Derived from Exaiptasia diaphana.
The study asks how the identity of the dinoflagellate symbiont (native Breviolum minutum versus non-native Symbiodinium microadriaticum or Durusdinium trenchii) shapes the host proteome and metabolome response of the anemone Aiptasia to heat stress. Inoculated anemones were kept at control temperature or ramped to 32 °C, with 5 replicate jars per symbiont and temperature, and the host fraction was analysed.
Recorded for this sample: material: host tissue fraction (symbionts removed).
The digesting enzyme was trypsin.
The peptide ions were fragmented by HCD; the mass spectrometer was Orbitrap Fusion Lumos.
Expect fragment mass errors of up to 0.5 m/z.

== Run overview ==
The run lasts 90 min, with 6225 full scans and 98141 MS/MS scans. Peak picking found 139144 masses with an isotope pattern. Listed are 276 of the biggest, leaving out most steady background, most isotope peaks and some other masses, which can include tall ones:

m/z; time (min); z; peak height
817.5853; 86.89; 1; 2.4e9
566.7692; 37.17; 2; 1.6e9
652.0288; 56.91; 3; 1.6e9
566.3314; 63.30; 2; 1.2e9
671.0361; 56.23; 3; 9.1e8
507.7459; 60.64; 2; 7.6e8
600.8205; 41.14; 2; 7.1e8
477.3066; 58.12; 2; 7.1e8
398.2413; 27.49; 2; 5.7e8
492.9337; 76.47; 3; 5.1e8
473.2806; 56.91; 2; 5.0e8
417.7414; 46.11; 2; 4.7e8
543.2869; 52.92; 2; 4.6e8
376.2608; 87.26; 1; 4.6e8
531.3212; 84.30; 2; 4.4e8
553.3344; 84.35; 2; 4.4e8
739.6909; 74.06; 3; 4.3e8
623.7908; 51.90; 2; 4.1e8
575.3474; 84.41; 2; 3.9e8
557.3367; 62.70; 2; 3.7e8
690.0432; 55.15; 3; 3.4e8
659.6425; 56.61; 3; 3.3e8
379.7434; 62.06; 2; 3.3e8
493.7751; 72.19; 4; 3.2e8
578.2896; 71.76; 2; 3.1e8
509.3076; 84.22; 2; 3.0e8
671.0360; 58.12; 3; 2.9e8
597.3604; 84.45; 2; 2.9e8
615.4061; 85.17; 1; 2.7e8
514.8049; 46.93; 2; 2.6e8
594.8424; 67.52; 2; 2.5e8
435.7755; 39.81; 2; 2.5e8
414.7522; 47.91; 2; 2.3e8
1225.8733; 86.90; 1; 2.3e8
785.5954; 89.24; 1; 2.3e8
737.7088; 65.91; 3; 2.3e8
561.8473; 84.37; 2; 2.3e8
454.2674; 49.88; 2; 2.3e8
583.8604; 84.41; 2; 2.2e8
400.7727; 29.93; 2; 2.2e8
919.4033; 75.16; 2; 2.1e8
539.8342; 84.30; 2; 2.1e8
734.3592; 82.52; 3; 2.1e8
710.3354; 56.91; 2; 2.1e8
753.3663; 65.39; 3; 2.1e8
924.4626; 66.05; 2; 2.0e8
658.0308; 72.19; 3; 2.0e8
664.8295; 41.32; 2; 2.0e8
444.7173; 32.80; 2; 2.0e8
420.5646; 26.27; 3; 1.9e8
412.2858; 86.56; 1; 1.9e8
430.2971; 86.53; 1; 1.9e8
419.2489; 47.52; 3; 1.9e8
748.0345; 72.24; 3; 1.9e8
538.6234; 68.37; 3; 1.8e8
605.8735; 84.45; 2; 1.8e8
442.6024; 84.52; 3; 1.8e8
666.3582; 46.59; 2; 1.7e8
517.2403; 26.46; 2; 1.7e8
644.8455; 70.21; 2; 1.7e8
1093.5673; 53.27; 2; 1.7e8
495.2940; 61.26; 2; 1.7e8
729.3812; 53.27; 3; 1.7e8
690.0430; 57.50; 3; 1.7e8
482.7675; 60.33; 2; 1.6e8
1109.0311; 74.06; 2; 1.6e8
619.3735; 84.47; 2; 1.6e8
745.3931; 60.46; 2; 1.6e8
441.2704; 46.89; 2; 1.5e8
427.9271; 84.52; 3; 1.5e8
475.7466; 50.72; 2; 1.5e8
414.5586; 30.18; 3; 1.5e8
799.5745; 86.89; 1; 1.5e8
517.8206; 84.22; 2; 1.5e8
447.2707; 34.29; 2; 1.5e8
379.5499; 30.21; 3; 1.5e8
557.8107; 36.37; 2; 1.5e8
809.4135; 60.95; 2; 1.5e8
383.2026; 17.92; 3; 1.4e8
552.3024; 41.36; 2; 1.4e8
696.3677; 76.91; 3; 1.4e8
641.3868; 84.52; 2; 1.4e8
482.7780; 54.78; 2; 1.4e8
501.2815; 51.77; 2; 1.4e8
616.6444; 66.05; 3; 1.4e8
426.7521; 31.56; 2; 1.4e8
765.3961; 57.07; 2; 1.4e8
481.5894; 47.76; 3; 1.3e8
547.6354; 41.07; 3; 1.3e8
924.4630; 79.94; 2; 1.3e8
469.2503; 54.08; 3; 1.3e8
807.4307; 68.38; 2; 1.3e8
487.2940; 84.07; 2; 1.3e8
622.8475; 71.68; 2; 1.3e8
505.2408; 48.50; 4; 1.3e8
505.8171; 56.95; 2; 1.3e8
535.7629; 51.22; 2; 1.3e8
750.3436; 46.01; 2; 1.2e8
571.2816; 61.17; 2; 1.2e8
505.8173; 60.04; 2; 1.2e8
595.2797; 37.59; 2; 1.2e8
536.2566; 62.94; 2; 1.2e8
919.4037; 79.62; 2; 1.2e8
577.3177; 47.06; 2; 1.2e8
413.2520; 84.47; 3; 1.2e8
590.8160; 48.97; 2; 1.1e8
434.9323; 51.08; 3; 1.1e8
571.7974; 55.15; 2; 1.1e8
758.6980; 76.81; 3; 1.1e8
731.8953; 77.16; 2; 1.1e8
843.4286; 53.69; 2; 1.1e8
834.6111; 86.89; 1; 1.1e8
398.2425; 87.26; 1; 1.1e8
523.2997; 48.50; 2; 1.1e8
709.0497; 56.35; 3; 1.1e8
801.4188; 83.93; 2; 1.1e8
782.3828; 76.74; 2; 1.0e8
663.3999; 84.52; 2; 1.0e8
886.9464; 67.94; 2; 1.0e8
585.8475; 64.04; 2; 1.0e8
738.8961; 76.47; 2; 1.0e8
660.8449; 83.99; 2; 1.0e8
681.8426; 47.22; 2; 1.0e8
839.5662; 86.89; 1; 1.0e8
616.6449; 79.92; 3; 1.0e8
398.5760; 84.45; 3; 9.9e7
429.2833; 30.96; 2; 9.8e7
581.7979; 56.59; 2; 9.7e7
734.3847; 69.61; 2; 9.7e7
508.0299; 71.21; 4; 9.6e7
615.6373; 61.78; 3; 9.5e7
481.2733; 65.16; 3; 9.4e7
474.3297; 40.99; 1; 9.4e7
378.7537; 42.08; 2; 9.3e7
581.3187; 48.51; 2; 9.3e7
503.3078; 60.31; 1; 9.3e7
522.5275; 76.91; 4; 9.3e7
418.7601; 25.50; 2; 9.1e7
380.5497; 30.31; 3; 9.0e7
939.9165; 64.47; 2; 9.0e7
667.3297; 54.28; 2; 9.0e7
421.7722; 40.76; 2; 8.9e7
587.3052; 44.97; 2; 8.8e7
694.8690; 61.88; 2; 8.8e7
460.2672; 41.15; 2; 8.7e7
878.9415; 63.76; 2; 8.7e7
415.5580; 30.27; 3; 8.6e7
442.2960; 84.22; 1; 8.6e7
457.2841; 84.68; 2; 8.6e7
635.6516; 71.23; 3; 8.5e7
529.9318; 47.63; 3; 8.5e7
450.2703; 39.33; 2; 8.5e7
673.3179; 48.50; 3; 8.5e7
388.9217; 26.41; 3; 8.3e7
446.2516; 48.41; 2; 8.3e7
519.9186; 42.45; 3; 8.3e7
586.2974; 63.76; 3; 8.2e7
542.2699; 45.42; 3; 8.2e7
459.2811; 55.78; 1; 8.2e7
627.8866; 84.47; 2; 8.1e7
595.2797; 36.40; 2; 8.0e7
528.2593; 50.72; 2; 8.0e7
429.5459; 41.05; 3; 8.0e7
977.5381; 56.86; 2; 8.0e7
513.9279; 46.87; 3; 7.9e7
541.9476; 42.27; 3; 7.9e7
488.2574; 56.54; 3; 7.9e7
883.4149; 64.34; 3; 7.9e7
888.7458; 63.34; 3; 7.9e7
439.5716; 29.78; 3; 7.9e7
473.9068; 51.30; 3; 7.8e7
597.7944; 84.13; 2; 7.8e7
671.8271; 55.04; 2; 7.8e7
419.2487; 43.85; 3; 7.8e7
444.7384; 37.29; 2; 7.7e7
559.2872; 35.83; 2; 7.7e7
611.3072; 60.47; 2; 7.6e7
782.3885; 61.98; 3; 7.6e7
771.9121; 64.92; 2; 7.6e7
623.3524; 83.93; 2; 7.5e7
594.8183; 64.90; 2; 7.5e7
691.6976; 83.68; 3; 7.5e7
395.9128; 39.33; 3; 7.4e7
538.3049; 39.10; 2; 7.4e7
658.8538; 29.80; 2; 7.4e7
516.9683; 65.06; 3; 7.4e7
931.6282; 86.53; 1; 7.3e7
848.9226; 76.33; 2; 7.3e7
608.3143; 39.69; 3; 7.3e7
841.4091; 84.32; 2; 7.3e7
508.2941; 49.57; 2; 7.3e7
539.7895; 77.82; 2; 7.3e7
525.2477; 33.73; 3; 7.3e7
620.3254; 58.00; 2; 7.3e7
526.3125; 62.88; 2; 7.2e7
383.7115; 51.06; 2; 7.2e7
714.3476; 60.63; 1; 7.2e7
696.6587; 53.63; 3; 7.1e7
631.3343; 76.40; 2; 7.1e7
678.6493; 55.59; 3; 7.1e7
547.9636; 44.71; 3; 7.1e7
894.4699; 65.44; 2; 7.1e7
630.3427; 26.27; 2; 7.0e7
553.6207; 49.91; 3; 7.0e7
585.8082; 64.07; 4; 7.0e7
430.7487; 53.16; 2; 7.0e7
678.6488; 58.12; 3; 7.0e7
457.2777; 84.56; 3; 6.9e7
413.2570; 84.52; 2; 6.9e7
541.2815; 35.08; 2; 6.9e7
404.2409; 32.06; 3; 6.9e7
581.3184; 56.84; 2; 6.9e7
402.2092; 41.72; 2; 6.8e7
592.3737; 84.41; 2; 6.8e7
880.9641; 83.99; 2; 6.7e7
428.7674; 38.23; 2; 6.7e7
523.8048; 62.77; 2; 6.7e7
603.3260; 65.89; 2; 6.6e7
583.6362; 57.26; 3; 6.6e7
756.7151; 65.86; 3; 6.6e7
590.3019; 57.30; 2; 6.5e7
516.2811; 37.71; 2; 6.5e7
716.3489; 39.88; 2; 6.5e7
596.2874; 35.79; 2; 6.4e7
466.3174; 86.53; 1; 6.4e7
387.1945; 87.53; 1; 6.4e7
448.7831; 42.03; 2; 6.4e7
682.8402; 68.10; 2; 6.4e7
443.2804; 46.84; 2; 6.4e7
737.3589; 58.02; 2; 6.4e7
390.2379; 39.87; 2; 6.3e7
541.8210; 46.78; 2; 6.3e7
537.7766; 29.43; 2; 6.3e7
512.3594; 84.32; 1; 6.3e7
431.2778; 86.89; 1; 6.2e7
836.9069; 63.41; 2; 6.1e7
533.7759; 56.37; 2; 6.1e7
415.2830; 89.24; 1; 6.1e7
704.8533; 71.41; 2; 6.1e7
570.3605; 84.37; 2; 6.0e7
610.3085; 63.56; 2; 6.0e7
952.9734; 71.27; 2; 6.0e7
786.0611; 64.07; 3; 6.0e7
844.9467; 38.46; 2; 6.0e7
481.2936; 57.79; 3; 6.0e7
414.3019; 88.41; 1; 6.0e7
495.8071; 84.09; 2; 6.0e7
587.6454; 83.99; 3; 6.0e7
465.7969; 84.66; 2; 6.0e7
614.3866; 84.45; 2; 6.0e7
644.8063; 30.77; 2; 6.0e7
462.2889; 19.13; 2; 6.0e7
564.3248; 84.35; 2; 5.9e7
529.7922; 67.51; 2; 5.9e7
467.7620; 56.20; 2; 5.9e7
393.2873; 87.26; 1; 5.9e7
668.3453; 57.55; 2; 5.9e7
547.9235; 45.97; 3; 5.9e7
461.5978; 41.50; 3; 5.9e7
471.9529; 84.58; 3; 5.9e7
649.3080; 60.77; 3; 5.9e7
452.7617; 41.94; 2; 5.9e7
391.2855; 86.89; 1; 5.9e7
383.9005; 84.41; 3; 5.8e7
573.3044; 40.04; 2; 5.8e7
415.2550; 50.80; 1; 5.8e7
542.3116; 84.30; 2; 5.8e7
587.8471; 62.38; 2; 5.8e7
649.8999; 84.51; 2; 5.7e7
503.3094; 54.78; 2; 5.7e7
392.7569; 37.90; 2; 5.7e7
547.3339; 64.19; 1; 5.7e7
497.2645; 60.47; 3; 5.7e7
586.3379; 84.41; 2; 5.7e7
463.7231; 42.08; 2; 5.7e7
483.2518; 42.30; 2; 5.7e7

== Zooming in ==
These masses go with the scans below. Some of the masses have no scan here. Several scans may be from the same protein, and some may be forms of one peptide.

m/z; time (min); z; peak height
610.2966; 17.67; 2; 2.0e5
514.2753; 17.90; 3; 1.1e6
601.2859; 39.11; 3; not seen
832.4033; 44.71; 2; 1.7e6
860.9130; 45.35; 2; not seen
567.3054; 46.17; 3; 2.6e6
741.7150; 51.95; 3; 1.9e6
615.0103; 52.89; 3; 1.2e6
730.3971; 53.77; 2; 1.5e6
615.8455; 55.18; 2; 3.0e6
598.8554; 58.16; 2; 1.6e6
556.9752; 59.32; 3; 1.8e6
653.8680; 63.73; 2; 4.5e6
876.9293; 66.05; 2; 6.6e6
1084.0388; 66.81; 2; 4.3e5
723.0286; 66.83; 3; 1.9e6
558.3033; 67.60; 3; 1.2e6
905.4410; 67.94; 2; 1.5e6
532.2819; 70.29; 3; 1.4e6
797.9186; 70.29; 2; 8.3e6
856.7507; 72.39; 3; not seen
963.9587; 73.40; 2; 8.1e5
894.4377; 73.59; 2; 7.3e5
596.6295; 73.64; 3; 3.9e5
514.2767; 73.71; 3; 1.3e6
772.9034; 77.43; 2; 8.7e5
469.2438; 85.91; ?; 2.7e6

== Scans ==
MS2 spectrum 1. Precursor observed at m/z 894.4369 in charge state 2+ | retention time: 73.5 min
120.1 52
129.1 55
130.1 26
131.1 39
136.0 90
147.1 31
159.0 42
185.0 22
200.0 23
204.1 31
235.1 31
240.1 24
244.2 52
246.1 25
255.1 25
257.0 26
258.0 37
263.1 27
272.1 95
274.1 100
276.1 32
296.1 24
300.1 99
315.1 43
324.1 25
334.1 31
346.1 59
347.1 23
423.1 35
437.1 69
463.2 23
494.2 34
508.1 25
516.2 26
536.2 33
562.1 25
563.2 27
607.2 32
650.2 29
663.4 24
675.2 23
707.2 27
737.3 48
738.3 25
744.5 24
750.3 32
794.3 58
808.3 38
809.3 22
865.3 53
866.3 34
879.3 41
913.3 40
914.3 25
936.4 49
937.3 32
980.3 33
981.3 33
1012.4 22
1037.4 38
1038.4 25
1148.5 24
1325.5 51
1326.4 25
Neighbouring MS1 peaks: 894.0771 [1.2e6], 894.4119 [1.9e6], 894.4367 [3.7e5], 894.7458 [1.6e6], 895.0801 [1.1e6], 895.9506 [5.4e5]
Ion assignments:
147.1  y1
244.2  y2
750.3  y7
913.3  y8
1012.4  y9
1325.5  y12
663.4  y12++
300.1  b2
463.2  b3
129.1  y1-H2O
675.2  y6-H2O
272.1  a2
120.1  imm. F
136.0  imm. Y
914.3  y8 M+1
1326.4  y12 M+1
Top hit: WLYPSEVYGTSNFPK
Confidence in the match: near certain

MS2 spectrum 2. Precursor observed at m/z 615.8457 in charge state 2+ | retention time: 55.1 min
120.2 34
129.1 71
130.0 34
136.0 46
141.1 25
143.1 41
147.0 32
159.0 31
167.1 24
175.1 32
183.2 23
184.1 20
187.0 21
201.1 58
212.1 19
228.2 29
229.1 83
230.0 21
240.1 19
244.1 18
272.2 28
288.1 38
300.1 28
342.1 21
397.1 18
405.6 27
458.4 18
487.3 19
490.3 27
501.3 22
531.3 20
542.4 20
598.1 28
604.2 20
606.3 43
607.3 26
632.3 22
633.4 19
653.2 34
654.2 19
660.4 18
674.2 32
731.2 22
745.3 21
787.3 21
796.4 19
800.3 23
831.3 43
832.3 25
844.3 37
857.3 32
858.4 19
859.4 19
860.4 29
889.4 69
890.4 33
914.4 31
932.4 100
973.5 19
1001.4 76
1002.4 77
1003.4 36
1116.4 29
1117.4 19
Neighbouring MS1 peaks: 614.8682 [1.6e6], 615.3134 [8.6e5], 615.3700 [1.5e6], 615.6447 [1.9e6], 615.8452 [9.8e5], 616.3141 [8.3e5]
Ion assignments:
175.1  y1
531.3  y5
632.3  y6
745.3  y7
889.4  y9
1002.4  y10
1116.4  y11
229.1  b2
342.1  b3
212.1  b2-NH3
201.1  a2
890.4  y9 M+1
1003.4  y10 M+1
1117.4  y11 M+1
Top hit: NNLGSITGISVR
Confidence in the match: near certain

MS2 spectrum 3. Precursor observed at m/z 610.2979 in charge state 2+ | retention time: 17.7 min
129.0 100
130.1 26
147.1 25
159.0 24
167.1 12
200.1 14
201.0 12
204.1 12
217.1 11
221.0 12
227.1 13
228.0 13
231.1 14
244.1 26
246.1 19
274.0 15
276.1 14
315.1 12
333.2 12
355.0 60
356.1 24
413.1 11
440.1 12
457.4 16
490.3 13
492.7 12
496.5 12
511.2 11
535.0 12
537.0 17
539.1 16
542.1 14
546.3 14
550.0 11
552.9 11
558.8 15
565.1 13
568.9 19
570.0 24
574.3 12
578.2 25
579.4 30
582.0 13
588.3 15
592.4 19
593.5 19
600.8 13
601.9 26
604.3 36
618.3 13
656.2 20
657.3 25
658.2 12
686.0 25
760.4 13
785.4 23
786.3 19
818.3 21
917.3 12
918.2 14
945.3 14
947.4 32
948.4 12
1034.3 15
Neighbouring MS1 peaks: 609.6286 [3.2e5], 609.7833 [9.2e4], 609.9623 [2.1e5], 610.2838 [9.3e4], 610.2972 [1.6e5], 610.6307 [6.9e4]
Ion assignments: none made
Top hit: not identified

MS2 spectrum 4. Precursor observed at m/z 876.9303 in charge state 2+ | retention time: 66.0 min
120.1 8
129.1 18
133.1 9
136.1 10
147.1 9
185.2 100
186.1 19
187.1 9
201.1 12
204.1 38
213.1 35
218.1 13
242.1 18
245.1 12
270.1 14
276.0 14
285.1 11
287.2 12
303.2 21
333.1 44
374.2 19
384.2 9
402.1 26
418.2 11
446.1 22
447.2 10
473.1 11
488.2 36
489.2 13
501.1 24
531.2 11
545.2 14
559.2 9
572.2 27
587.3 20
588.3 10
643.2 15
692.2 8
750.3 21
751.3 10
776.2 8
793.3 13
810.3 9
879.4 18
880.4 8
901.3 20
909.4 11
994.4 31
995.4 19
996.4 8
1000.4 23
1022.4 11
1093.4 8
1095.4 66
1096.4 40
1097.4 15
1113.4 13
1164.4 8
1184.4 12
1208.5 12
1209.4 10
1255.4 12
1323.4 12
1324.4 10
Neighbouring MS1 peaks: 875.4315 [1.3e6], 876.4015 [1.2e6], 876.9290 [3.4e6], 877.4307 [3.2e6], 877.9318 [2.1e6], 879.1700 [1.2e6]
Ion assignments:
147.1  y1
204.1  y2
303.2  y3
374.2  y4
488.2  y5
587.3  y6
750.3  y7
879.4  y8
994.4  y9
1095.4  y10
1208.5  y11
1323.4  y12
213.1  b2
270.1  b3
545.2  b5
129.1  y1-H2O
285.1  y3-H2O
185.2  a2
242.1  a3
402.1  a4
136.1  imm. Y
489.2  y5 M+1
588.3  y6 M+1
751.3  y7 M+1
880.4  y8 M+1
995.4  y9 M+1
1096.4  y10 M+1
1209.4  y11 M+1
1324.4  y12 M+1
Top hit: VIGC(+57.02)DITDEYVNAVGK
Confidence in the match: near certain

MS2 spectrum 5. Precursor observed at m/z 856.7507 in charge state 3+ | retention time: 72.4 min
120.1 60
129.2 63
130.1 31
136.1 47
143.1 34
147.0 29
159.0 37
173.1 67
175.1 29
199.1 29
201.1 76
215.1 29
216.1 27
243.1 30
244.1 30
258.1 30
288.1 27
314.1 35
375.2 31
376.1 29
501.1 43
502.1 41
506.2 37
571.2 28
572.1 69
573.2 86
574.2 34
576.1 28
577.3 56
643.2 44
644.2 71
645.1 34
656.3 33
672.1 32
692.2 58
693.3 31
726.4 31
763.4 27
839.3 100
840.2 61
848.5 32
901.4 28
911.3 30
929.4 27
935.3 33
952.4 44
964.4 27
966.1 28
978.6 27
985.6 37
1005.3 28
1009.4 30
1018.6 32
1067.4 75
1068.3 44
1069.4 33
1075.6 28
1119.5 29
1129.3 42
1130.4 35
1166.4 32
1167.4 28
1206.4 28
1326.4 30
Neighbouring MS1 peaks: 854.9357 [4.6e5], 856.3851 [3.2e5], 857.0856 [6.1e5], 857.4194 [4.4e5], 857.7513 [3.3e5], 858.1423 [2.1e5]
Ion assignments:
147.0  y1
506.2  y5
577.3  y6
692.2  y7
839.3  y8
952.4  y9
1067.4  y10
1166.4  y11
1326.4  y12
935.3  y17++
201.1  b2
314.1  b3
571.2  b5
911.3  b8
173.1  a2
1119.5  y20-NH3++ or y20-H2O++
120.1  imm. F
693.3  y7 M+1
840.2  y8 M+1
1068.3  y10 M+1
1167.4  y11 M+1
Top hit: SLIEQKPDM(+15.99)AIC(+57.02)VDLFDAGSNTK
Confidence in the match: near certain

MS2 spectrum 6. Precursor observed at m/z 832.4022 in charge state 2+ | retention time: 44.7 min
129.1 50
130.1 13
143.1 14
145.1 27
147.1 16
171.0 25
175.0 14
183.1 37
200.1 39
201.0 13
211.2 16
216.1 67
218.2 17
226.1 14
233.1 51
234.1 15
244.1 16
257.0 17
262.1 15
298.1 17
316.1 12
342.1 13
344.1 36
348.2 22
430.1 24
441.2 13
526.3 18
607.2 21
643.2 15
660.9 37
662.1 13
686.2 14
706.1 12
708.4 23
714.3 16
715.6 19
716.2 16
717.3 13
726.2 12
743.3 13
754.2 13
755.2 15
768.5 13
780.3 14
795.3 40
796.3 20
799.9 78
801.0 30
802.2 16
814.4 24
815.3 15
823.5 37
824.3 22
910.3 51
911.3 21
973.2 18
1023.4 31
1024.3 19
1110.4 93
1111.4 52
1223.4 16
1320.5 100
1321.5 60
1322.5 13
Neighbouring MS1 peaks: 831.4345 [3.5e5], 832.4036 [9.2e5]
Ion assignments:
147.1  y1
234.1  y2
348.2  y3
607.2  y5
708.4  y6
795.3  y7
910.3  y8
1023.4  y9
1110.4  y10
1223.4  y11
1320.5  y12
660.9  y12++
145.1  b2
216.1  b3
344.1  b4
441.2  b5
129.1  y1-H2O
430.1  y4-NH3
316.1  a4
526.3  a6
823.5  precursor-H2O++
796.3  y7 M+1
911.3  y8 M+1
1024.3  y9 M+1
1111.4  y10 M+1
1321.5  y12 M+1
Top hit: SGAQPISLDSTC(+57.02)VNSK
Confidence in the match: near certain

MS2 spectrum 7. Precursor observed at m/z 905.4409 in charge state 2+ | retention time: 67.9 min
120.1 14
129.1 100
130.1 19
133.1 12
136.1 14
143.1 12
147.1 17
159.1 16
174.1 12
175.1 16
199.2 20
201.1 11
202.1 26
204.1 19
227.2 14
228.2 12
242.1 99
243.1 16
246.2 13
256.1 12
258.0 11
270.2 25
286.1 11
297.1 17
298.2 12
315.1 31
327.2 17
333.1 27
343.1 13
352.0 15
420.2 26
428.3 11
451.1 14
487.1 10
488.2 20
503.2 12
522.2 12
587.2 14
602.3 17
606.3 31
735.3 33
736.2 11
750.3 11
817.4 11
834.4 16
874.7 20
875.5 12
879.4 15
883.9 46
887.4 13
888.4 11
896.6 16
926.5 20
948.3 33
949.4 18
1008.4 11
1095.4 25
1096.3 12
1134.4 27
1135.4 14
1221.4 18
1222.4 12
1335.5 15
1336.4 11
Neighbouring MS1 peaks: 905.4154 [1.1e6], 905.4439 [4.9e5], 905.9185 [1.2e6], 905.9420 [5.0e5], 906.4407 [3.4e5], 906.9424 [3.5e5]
Compared with scan 4, this peptide measures about 57.02 Da heavier. The peaks in common include scan 4's y1, y2, y5, y6, y7, y8 and y10. Moved by the same mass: that scan's b2 to 270.2, b3 to 327.2, b5 to 602.3.
Ion assignments:
147.1  y1
204.1  y2
488.2  y5
587.2  y6
750.3  y7
879.4  y8
1095.4  y10
270.2  b2
327.2  b3
487.1  b4
602.3  b5
286.1  y3-NH3
129.1  a1
242.1  a2
896.6  precursor-H2O++
136.1  imm. Y
1096.3  y10 M+1
Top hit: (+57.02)-VIGC(+57.02)DITDEYVNAVGK
Confidence in the match: likely

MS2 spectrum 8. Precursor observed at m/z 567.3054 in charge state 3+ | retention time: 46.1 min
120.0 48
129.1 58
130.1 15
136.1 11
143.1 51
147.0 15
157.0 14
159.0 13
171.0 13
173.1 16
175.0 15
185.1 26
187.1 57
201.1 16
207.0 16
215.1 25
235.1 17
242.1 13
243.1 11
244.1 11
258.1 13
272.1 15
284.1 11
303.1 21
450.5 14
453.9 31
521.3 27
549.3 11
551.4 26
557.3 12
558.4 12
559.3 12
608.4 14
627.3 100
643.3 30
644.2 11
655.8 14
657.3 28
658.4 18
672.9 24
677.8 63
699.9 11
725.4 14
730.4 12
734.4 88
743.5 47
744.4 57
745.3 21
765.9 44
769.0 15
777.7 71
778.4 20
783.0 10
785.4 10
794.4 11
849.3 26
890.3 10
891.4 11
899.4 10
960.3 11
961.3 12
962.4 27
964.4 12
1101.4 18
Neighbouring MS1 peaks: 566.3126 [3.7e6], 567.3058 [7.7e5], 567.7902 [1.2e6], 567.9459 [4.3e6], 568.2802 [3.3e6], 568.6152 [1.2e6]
Ion assignments:
175.0  y1
657.3  y6
785.4  y7
899.4  y9
450.5  y9++
1101.4  y11
551.4  y11++
643.3  y13++
699.9  y14++
743.5  y15++
215.1  b2
284.1  b3-H2O
187.1  a2
Top hit: TLSIAISDGGKPDNVGR
Confidence in the match: near certain

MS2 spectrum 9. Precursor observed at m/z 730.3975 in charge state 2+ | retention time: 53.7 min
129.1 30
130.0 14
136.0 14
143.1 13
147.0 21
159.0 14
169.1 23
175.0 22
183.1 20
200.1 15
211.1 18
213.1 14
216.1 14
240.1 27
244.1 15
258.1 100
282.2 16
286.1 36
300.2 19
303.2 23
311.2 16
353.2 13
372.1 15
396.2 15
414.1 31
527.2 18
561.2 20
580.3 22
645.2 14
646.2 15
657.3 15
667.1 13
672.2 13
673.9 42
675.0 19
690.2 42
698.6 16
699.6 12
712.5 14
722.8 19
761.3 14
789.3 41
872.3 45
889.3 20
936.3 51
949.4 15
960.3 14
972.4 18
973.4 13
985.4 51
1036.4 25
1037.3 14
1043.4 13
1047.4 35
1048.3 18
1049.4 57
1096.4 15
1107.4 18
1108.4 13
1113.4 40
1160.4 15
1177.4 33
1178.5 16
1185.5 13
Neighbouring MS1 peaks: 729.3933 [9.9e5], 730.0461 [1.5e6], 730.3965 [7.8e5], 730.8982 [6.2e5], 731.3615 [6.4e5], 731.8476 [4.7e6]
Ion assignments:
147.0  y1
949.4  y9
1036.4  y10
1107.4  y11
673.9  y14++
211.1  b2
282.2  b3
353.2  b4
1113.4  b12
129.1  y1-H2O
1160.4  y12-H2O
183.1  a2
396.2  a5
1037.3  y10 M+1
1108.4  y11 M+1
Top hit: LPAAASGDM(+15.99)VLATVK
Confidence in the match: very likely

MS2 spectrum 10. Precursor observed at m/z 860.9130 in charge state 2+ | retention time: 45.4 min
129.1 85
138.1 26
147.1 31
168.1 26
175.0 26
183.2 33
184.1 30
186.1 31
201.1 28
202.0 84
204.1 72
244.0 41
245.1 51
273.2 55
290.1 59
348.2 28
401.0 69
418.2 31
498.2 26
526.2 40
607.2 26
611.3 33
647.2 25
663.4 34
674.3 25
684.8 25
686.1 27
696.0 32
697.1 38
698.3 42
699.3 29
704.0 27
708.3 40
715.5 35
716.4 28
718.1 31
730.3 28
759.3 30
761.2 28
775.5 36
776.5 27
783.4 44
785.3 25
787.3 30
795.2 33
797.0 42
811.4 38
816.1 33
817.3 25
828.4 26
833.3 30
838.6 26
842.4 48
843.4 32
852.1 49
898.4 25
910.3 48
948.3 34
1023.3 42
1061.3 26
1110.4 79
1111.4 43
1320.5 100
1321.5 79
Against scan 6, this peptide measures about 57.02 Da heavier. The peaks in common include that scan's y3, y5, y6, y7, y8, y9, y10 and y12. Moved by the same mass: scan 6's b2 to 202.0, b3 to 273.2, b4 to 401.0, b5 to 498.2.
Ion assignments:
147.1  y1
348.2  y3
607.2  y5
708.3  y6
795.2  y7
910.3  y8
1023.3  y9
1110.4  y10
1320.5  y12
202.0  b2
273.2  b3
401.0  b4
498.2  b5
611.3  b6
698.3  b7
811.4  b8
129.1  y1-H2O
245.1  a3
898.4  a9
852.1  precursor-H2O++
1111.4  y10 M+1
1321.5  y12 M+1
Top hit: (+57.02)-SGAQPISLDSTC(+57.02)VNSK
Confidence in the match: likely

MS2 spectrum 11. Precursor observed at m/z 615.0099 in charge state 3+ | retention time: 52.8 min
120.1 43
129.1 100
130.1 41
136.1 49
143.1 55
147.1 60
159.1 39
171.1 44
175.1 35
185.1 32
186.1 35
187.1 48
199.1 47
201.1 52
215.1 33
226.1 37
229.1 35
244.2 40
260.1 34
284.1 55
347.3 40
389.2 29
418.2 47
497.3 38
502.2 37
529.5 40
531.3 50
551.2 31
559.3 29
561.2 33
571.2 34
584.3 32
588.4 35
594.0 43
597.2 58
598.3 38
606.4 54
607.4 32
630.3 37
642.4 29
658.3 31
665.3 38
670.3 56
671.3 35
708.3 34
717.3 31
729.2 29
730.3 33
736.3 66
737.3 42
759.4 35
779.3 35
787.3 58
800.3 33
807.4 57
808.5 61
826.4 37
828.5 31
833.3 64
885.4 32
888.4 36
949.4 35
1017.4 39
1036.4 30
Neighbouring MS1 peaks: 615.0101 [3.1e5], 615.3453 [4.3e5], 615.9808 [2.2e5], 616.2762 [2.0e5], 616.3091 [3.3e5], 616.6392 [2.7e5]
Relative to scan 9, the neutral mass is about 383.23 Da heavier. The peaks in common include scan 9's y1, y9 and y10. Shifted by that mass: that scan's b3 to 665.3 (b6 here), b4 to 736.3 (b7 here).
Ion assignments:
147.1  y1
347.3  y3
418.2  y4
531.3  y5
630.3  y6
389.2  y7++
949.4  y9
1036.4  y10
730.3  y15++
808.5  y16++
497.3  b4
665.3  b6
736.3  b7
807.4  b8
Top hit: LNRLPAAASGDM(+15.99)VLATVK
Confidence in the match: near certain

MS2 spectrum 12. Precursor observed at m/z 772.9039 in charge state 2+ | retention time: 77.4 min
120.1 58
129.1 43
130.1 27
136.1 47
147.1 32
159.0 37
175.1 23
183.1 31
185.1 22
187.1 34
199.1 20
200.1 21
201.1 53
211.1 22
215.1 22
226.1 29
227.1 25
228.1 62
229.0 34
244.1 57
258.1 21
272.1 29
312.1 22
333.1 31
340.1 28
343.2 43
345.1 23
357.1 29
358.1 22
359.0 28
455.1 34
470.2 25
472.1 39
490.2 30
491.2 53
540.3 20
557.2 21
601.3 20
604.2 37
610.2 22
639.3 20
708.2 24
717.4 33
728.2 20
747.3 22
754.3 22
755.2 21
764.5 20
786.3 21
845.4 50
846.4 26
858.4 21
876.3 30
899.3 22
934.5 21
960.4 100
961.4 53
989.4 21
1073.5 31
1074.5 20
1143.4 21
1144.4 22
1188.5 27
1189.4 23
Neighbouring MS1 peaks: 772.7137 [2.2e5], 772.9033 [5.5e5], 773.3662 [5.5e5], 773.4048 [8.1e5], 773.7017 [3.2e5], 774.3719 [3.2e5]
Ion assignments:
147.1  y1
333.1  y2
491.2  y4
604.2  y5
717.4  y6
845.4  y8
960.4  y9
1073.5  y10
1188.5  y11
228.1  b2
357.1  b3
472.1  b4
129.1  y1-H2O
211.1  b2-NH3
340.1  b3-NH3
455.1  b4-NH3
200.1  a2
557.2  a5
159.0  imm. W
846.4  y8 M+1
961.4  y9 M+1
1074.5  y10 M+1
1189.4  y11 M+1
Top hit: LNEDIDGAIISAWK
Confidence in the match: near certain

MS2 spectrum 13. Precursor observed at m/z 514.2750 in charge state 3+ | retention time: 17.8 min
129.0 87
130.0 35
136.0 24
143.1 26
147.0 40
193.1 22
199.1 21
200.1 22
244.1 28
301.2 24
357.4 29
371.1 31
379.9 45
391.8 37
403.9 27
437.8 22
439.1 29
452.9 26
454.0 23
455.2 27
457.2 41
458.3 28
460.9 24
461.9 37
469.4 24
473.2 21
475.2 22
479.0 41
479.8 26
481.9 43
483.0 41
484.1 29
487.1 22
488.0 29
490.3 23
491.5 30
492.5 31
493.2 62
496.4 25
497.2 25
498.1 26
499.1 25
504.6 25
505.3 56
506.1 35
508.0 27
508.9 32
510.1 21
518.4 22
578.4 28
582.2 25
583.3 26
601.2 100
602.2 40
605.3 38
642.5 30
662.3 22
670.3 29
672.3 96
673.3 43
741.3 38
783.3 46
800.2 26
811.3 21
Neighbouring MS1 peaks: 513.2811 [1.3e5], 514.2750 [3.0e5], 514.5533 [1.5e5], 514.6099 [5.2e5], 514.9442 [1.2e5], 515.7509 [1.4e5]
Ion assignments:
147.0  y1
457.2  y4
601.2  y6
301.2  y6++
672.3  y7
741.3  b8
371.1  b8++
129.0  y1-H2O
497.2  y5-NH3
582.2  b13-H2O++
583.3  b6 or y6-H2O
670.3  b7 or y14++
602.2  y6 M+1
673.3  y7 M+1
Top hit: (+57.02)-SGGKPVSAQASGPNVK
Confidence in the match: toss-up
Alternatives: SGGK(+57.02)PVSAQASGPNVK [long shot]

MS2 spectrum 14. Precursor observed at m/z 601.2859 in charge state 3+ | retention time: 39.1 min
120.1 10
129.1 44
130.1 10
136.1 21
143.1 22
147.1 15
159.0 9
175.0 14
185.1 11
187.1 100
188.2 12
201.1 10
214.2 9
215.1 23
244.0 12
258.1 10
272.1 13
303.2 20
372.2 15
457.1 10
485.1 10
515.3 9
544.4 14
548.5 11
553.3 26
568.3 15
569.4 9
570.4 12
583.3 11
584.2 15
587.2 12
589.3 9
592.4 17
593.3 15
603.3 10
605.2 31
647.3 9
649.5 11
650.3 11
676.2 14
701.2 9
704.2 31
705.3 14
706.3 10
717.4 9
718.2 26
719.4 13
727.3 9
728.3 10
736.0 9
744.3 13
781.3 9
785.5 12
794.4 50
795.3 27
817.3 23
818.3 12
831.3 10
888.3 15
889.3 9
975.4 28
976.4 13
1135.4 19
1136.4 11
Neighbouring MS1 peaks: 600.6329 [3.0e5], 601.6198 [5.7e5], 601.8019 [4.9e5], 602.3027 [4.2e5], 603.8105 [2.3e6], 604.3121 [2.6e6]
Ion assignments:
175.0  y1
303.2  y2
647.3  y5
704.2  y6
817.3  y7
888.3  y8
975.4  y9
1135.4  y10
568.3  y10++
794.4  y14++
215.1  b2
187.1  a2
136.1  imm. Y
705.3  y6 M+1
818.3  y7 M+1
889.3  y8 M+1
976.4  y9 M+1
1136.4  y10 M+1
Top hit: TITSTYC(+57.02)SALGNDDKR
Confidence in the match: near certain

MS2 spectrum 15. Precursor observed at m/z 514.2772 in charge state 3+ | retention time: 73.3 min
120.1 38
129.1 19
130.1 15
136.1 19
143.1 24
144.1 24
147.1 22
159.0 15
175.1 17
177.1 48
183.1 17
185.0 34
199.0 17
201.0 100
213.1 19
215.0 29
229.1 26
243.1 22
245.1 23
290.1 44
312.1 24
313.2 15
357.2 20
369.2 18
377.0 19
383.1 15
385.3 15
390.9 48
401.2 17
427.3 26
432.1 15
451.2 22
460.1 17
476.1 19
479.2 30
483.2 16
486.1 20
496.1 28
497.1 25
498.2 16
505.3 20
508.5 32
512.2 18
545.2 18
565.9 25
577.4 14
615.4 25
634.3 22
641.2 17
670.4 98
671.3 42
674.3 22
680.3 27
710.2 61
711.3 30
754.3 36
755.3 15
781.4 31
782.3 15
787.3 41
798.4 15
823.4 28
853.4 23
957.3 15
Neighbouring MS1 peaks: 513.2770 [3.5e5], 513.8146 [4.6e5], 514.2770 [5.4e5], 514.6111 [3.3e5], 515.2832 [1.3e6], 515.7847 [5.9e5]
Ion assignments:
175.1  y1
512.2  y4
641.2  y5
754.3  y6
853.4  y7
427.3  y7++
565.9  y9++
615.4  y10++
213.1  b2
312.1  b3
787.3  b7
357.2  y3-H2O
385.3  b7-H2O++
185.0  a2
136.1  imm. Y
755.3  y6 M+1
Top hit: DPVVNYVLEHSLR
Confidence in the match: near certain

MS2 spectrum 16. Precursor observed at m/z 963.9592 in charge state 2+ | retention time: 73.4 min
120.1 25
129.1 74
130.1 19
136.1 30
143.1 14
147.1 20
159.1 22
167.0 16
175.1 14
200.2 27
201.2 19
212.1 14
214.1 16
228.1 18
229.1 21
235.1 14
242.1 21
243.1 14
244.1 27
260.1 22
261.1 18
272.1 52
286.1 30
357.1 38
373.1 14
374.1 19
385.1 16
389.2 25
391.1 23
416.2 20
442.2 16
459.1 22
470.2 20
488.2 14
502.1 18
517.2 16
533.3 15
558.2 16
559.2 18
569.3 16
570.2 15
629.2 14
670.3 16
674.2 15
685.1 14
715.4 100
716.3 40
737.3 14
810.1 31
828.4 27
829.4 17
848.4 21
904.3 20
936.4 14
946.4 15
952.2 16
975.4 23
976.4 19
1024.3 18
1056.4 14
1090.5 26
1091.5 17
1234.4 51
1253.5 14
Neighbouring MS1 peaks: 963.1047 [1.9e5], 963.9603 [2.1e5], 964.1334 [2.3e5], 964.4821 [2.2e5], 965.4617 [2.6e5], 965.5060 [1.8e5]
Ion assignments:
147.1  y1
416.2  y4
517.2  y5
715.4  y7
828.4  y8
975.4  y9
1090.5  y10
1253.5  y11
260.1  b2
374.1  b3
502.1  b4
559.2  b5
674.2  b6
952.2  b8
129.1  y1-H2O
228.1  y2-H2O
229.1  y2-NH3
242.1  b2-H2O
357.1  b3-NH3
120.1  imm. F
136.1  imm. Y
716.3  y7 M+1
829.4  y8 M+1
1091.5  y10 M+1
Top hit: (+57.02)-SDNQGDYDFLPTTGIVK
Confidence in the match: likely
Alternatives: SD(+57.02)NQGDYDFLPTTGIVK [long shot]

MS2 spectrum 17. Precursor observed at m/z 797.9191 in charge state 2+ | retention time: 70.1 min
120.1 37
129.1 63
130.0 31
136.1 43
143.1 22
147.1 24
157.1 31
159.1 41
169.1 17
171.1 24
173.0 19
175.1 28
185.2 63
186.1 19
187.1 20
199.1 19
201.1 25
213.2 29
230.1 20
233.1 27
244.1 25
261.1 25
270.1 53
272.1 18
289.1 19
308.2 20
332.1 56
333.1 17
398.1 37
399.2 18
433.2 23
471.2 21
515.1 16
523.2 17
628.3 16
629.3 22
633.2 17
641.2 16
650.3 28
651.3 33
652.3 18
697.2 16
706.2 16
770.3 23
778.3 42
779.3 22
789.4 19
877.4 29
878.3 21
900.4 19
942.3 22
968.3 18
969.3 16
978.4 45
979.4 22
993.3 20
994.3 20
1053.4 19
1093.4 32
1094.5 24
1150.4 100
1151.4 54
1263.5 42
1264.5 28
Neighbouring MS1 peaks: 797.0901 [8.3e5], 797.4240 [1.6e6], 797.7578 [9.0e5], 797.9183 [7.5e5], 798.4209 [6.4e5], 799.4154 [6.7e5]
Ion assignments:
175.1  y1
650.3  y5
778.3  y6
877.4  y7
978.4  y8
1093.4  y9
1150.4  y10
1263.5  y11
185.2  b2
332.1  b3
633.2  y5-NH3
157.1  a2
120.1  imm. F
779.3  y6 M+1
878.3  y7 M+1
979.4  y8 M+1
1094.5  y9 M+1
1151.4  y10 M+1
1264.5  y11 M+1
Top hit: AIM(+15.99)LGDTVQSQLFR
Confidence in the match: near certain

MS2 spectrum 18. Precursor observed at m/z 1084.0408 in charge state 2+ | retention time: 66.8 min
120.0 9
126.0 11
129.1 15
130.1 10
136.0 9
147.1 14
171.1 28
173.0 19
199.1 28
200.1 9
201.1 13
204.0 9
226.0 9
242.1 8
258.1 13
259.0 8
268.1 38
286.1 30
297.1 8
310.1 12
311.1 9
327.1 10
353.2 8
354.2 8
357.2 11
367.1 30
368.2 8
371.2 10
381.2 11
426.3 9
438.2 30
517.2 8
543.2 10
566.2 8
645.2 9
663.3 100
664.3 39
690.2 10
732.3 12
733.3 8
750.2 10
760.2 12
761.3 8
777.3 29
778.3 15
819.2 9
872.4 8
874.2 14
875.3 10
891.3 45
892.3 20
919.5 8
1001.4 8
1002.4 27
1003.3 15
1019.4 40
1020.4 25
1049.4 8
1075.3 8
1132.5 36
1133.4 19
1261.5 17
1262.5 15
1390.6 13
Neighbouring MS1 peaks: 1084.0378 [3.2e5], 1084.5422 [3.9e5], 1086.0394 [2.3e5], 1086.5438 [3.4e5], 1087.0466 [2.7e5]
Ion assignments:
147.1  y1
310.1  y2
367.1  y3
438.2  y4
566.2  y5
663.3  y6
891.3  y8
1019.4  y9
1132.5  y10
1261.5  y11
199.1  b2
286.1  b3
543.2  b6
129.1  y1-H2O
645.2  y6-H2O
874.2  y8-NH3
1001.4  y9-H2O
1002.4  y9-NH3
268.1  b3-H2O
381.2  b4-H2O
171.1  a2
258.1  a3
371.2  a4
760.2  y7-NH3 or y13-H2O++
777.3  y7 or b8
1390.6  y12 or b13
120.0  imm. F
136.0  imm. Y
368.2  y3 M+1
664.3  y6 M+1
892.3  y8 M+1
1003.3  y9-NH3 M+1
1020.4  y9 M+1
1133.4  y10 M+1
1262.5  y11 M+1
Top hit: VVSIGSSFEELQNNPQAGYK
Confidence in the match: near certain

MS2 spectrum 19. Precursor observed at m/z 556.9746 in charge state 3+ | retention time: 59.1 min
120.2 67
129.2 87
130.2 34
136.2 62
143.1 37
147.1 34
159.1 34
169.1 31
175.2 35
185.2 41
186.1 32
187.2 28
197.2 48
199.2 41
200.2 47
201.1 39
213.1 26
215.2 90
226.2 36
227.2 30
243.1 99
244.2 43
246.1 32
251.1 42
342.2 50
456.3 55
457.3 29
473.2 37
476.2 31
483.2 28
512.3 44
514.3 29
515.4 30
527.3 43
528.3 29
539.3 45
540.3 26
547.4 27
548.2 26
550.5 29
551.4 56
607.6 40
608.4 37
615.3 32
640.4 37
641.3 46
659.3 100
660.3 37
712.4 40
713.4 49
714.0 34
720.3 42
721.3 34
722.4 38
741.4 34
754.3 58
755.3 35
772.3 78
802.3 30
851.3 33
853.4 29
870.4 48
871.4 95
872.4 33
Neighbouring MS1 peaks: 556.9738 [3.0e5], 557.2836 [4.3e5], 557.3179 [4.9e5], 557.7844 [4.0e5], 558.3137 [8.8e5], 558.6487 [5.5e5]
Against scan 15, this peptide measures about 128.09 Da heavier. Recurring here: that scan's y1, y4, y5, y6, y7 and y10++.
Ion assignments:
175.2  y1
512.3  y4
641.3  y5
754.3  y6
853.4  y7
615.3  y10++
713.4  y12++
514.3  y13+++
539.3  b5
136.2  imm. Y
755.3  y6 M+1
Top hit: KDPVVNYVLEHSLR
Confidence in the match: near certain

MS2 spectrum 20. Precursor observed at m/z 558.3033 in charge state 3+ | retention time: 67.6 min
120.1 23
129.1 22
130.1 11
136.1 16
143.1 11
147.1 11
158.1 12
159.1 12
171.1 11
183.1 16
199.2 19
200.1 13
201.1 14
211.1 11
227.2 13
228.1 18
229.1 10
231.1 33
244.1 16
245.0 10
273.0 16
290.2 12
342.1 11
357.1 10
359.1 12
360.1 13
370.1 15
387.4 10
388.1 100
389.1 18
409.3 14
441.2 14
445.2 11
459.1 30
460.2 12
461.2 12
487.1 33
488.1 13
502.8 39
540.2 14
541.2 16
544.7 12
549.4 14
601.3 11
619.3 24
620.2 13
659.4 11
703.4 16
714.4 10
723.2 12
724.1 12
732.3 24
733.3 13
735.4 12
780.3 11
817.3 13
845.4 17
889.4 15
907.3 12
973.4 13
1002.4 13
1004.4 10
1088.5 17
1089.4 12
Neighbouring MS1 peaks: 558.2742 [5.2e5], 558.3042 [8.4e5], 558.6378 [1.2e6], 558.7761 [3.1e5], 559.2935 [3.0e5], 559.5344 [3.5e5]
Compared with scan 12, the neutral mass is about 128.09 Da heavier. Recurring here: that scan's b2, b3 and y1. Shifted by that mass: that scan's y2 to 461.2 (y3 here), y4 to 619.3 (y5 here), y5 to 732.3 (y6 here), y6 to 845.4 (y7 here), y8 to 973.4 (y9 here).
Ion assignments:
147.1  y1
461.2  y3
231.1  y3++
619.3  y5
732.3  y6
845.4  y7
459.1  y8++
973.4  y9
487.1  y9++
1088.5  y10
544.7  y10++
723.2  y13++
780.3  y14++
228.1  b2
357.1  b3
370.1  b7-H2O++
601.3  y11++ or y5-H2O
714.4  y13-H2O++ or y6-H2O
620.2  y5 M+1
733.3  y6 M+1
1089.4  y10 M+1
Top hit: LNEDIDGAIISAWKK
Confidence in the match: near certain

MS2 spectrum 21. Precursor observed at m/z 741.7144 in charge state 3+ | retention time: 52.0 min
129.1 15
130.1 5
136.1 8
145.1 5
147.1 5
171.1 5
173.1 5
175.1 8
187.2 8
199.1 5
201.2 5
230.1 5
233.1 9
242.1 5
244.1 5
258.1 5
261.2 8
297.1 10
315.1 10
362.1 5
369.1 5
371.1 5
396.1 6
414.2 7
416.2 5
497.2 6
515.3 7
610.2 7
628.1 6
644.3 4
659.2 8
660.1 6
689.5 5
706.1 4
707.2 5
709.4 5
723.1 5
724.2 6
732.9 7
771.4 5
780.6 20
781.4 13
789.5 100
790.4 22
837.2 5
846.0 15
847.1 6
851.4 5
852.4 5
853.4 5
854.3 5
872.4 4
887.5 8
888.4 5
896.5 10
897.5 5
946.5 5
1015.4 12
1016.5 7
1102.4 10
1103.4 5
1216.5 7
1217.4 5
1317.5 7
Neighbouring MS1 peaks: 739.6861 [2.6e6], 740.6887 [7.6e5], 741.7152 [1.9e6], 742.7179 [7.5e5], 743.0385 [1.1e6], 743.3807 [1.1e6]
Ion assignments:
175.1  y1
416.2  y3
515.3  y4
258.1  y4++
644.3  y5
1015.4  y9
1102.4  y10
1216.5  y11
1317.5  y12
659.2  y12++
789.5  y14++
846.0  y15++
896.5  y16++
145.1  b2
497.2  y4-H2O
628.1  b7-H2O
136.1  imm. Y
1016.5  y9 M+1
1217.4  y11 M+1
Top hit: SGSTVTIPYTNSGANEEVIKR
Confidence in the match: near certain

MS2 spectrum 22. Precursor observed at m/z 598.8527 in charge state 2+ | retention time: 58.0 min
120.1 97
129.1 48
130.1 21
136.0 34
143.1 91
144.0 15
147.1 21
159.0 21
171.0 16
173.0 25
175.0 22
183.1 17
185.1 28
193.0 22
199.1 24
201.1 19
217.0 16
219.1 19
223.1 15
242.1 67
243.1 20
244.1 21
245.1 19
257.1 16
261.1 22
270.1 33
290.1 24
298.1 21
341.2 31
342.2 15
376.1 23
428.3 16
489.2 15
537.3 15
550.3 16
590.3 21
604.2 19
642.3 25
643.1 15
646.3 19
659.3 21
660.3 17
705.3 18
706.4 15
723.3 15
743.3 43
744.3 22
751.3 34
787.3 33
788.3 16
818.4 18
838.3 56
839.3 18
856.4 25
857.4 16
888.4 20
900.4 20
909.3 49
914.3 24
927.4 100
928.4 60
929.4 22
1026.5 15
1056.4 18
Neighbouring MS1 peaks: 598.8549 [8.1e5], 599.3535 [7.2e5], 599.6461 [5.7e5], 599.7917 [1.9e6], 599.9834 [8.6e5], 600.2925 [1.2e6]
Ion assignments:
175.0  y1
642.3  y6
743.3  y7
856.4  y8
927.4  y9
1026.5  y10
171.0  b1
270.1  b2
341.2  b3
838.3  b8
909.3  b9
537.3  b5-H2O
143.1  a1
242.1  a2
744.3  y7 M+1
839.3  b8 M+1
857.4  y8 M+1
928.4  y9 M+1
Top hit: (+57.02)-IVAITGPEALR
Confidence in the match: likely

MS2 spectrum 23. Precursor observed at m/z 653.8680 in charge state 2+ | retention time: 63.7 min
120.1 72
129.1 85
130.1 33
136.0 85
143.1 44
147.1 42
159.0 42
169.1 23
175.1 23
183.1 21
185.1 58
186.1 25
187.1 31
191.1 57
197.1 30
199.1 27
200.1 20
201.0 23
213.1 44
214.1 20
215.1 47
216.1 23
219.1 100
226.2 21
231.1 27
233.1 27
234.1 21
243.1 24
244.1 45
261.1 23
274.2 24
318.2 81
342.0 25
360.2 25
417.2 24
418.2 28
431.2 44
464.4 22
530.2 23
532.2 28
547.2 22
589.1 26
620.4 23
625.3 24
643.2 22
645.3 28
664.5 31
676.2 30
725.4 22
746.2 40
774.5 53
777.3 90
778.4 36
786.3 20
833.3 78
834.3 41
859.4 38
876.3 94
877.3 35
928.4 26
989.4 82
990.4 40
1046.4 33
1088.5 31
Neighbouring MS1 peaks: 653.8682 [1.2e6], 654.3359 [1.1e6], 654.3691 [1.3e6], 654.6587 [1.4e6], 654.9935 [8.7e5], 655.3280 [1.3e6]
Ion assignments:
147.1  y1
234.1  y2
418.2  y4
547.2  y5
676.2  y6
777.3  y7
876.3  y8
989.4  y9
1088.5  y10
219.1  b2
318.2  b3
431.2  b4
530.2  b5
129.1  y1-H2O
201.0  b2-H2O
191.1  a2
120.1  imm. F
778.4  y7 M+1
877.3  y8 M+1
990.4  y9 M+1
Top hit: AFVLVTEEAISK
Confidence in the match: near certain

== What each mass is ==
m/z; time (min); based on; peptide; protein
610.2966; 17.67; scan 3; unassigned; -
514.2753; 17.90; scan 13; (+57.02)-SGGKPVSAQASGPNVK (only a guess); Alanine--tRNA ligase (A0A913XWS2), if the peptide is right
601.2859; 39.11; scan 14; TITSTYC(+57.02)SALGNDDKR; Metalloendopeptidase (A0A913Y7V8)
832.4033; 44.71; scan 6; SGAQPISLDSTC(+57.02)VNSK; Metalloendopeptidase (A0A913Y7V8)
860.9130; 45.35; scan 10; (+57.02)-SGAQPISLDSTC(+57.02)VNSK (uncertain); Metalloendopeptidase (A0A913Y7V8), if the peptide is right
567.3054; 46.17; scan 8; TLSIAISDGGKPDNVGR; Alanine--tRNA ligase (A0A913XWS2)
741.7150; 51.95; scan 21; SGSTVTIPYTNSGANEEVIKR; Metalloendopeptidase (A0A913Y7V8)
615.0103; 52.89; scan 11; LNRLPAAASGDM(+15.99)VLATVK; Large ribosomal subunit protein uL14 (A0A913XM80)
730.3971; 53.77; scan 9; LPAAASGDM(+15.99)VLATVK; Large ribosomal subunit protein uL14 (A0A913XM80)
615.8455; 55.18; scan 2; NNLGSITGISVR; Metalloendopeptidase (A0A913Y7V8)
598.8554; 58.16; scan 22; (+57.02)-IVAITGPEALR (uncertain); Alanine--tRNA ligase (A0A913XWS2), if the peptide is right
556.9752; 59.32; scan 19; KDPVVNYVLEHSLR; Caffeoyl-CoA O-methyltransferase (A0A913XWG8)
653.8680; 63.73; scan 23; AFVLVTEEAISK; Alanine--tRNA ligase (A0A913XWS2)
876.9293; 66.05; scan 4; VIGC(+57.02)DITDEYVNAVGK; Caffeoyl-CoA O-methyltransferase (A0A913XWG8)
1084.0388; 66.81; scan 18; VVSIGSSFEELQNNPQAGYK; Alanine--tRNA ligase (A0A913XWS2)
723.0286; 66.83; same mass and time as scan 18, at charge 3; VVSIGSSFEELQNNPQAGYK; Alanine--tRNA ligase (A0A913XWS2)
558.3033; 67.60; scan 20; LNEDIDGAIISAWKK; Alanine--tRNA ligase (A0A913XWS2)
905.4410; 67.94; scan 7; (+57.02)-VIGC(+57.02)DITDEYVNAVGK (uncertain); Caffeoyl-CoA O-methyltransferase (A0A913XWG8), if the peptide is right
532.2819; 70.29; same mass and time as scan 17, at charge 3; AIM(+15.99)LGDTVQSQLFR; Caffeoyl-CoA O-methyltransferase (A0A913XWG8)
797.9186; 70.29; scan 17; AIM(+15.99)LGDTVQSQLFR; Caffeoyl-CoA O-methyltransferase (A0A913XWG8)
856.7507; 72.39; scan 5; SLIEQKPDM(+15.99)AIC(+57.02)VDLFDAGSNTK; Alanine--tRNA ligase (A0A913XWS2)
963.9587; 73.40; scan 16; (+57.02)-SDNQGDYDFLPTTGIVK (uncertain); Alanine--tRNA ligase (A0A913XWS2), if the peptide is right
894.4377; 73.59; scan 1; WLYPSEVYGTSNFPK; Metalloendopeptidase (A0A913Y7V8)
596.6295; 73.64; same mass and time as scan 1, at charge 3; WLYPSEVYGTSNFPK; Metalloendopeptidase (A0A913Y7V8)
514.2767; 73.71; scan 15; DPVVNYVLEHSLR; Caffeoyl-CoA O-methyltransferase (A0A913XWG8)
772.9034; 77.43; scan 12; LNEDIDGAIISAWK; Alanine--tRNA ligase (A0A913XWS2)
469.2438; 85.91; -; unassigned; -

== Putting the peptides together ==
- Scans 1, 2, 6, 14 and 21: 5 peptides of Metalloendopeptidase (A0A913Y7V8). These scans cover residues 100-120, 160-175, 250-265, 350-361 and 394-408 of its 410 residues. Scan 10 may belong here too.
- Scans 4, 15, 17 and 19: 4 peptides of Caffeoyl-CoA O-methyltransferase (A0A913XWG8). These scans cover residues 19-32, 51-64 and 99-114 of its 233 residues. Scan 7 may belong here too.
- Scans 5, 8, 12, 18, 20 and 23: 6 peptides of Alanine--tRNA ligase (A0A913XWS2). These scans cover residues 303-319, 693-712, 731-742, 797-811 and 846-868 of its 964 residues. Scans 13, 16 and 22 may belong here too.
- Scans 9 and 11: 2 peptides of Large ribosomal subunit protein uL14 (A0A913XM80). These scans cover residues 49-66 of its 140 residues.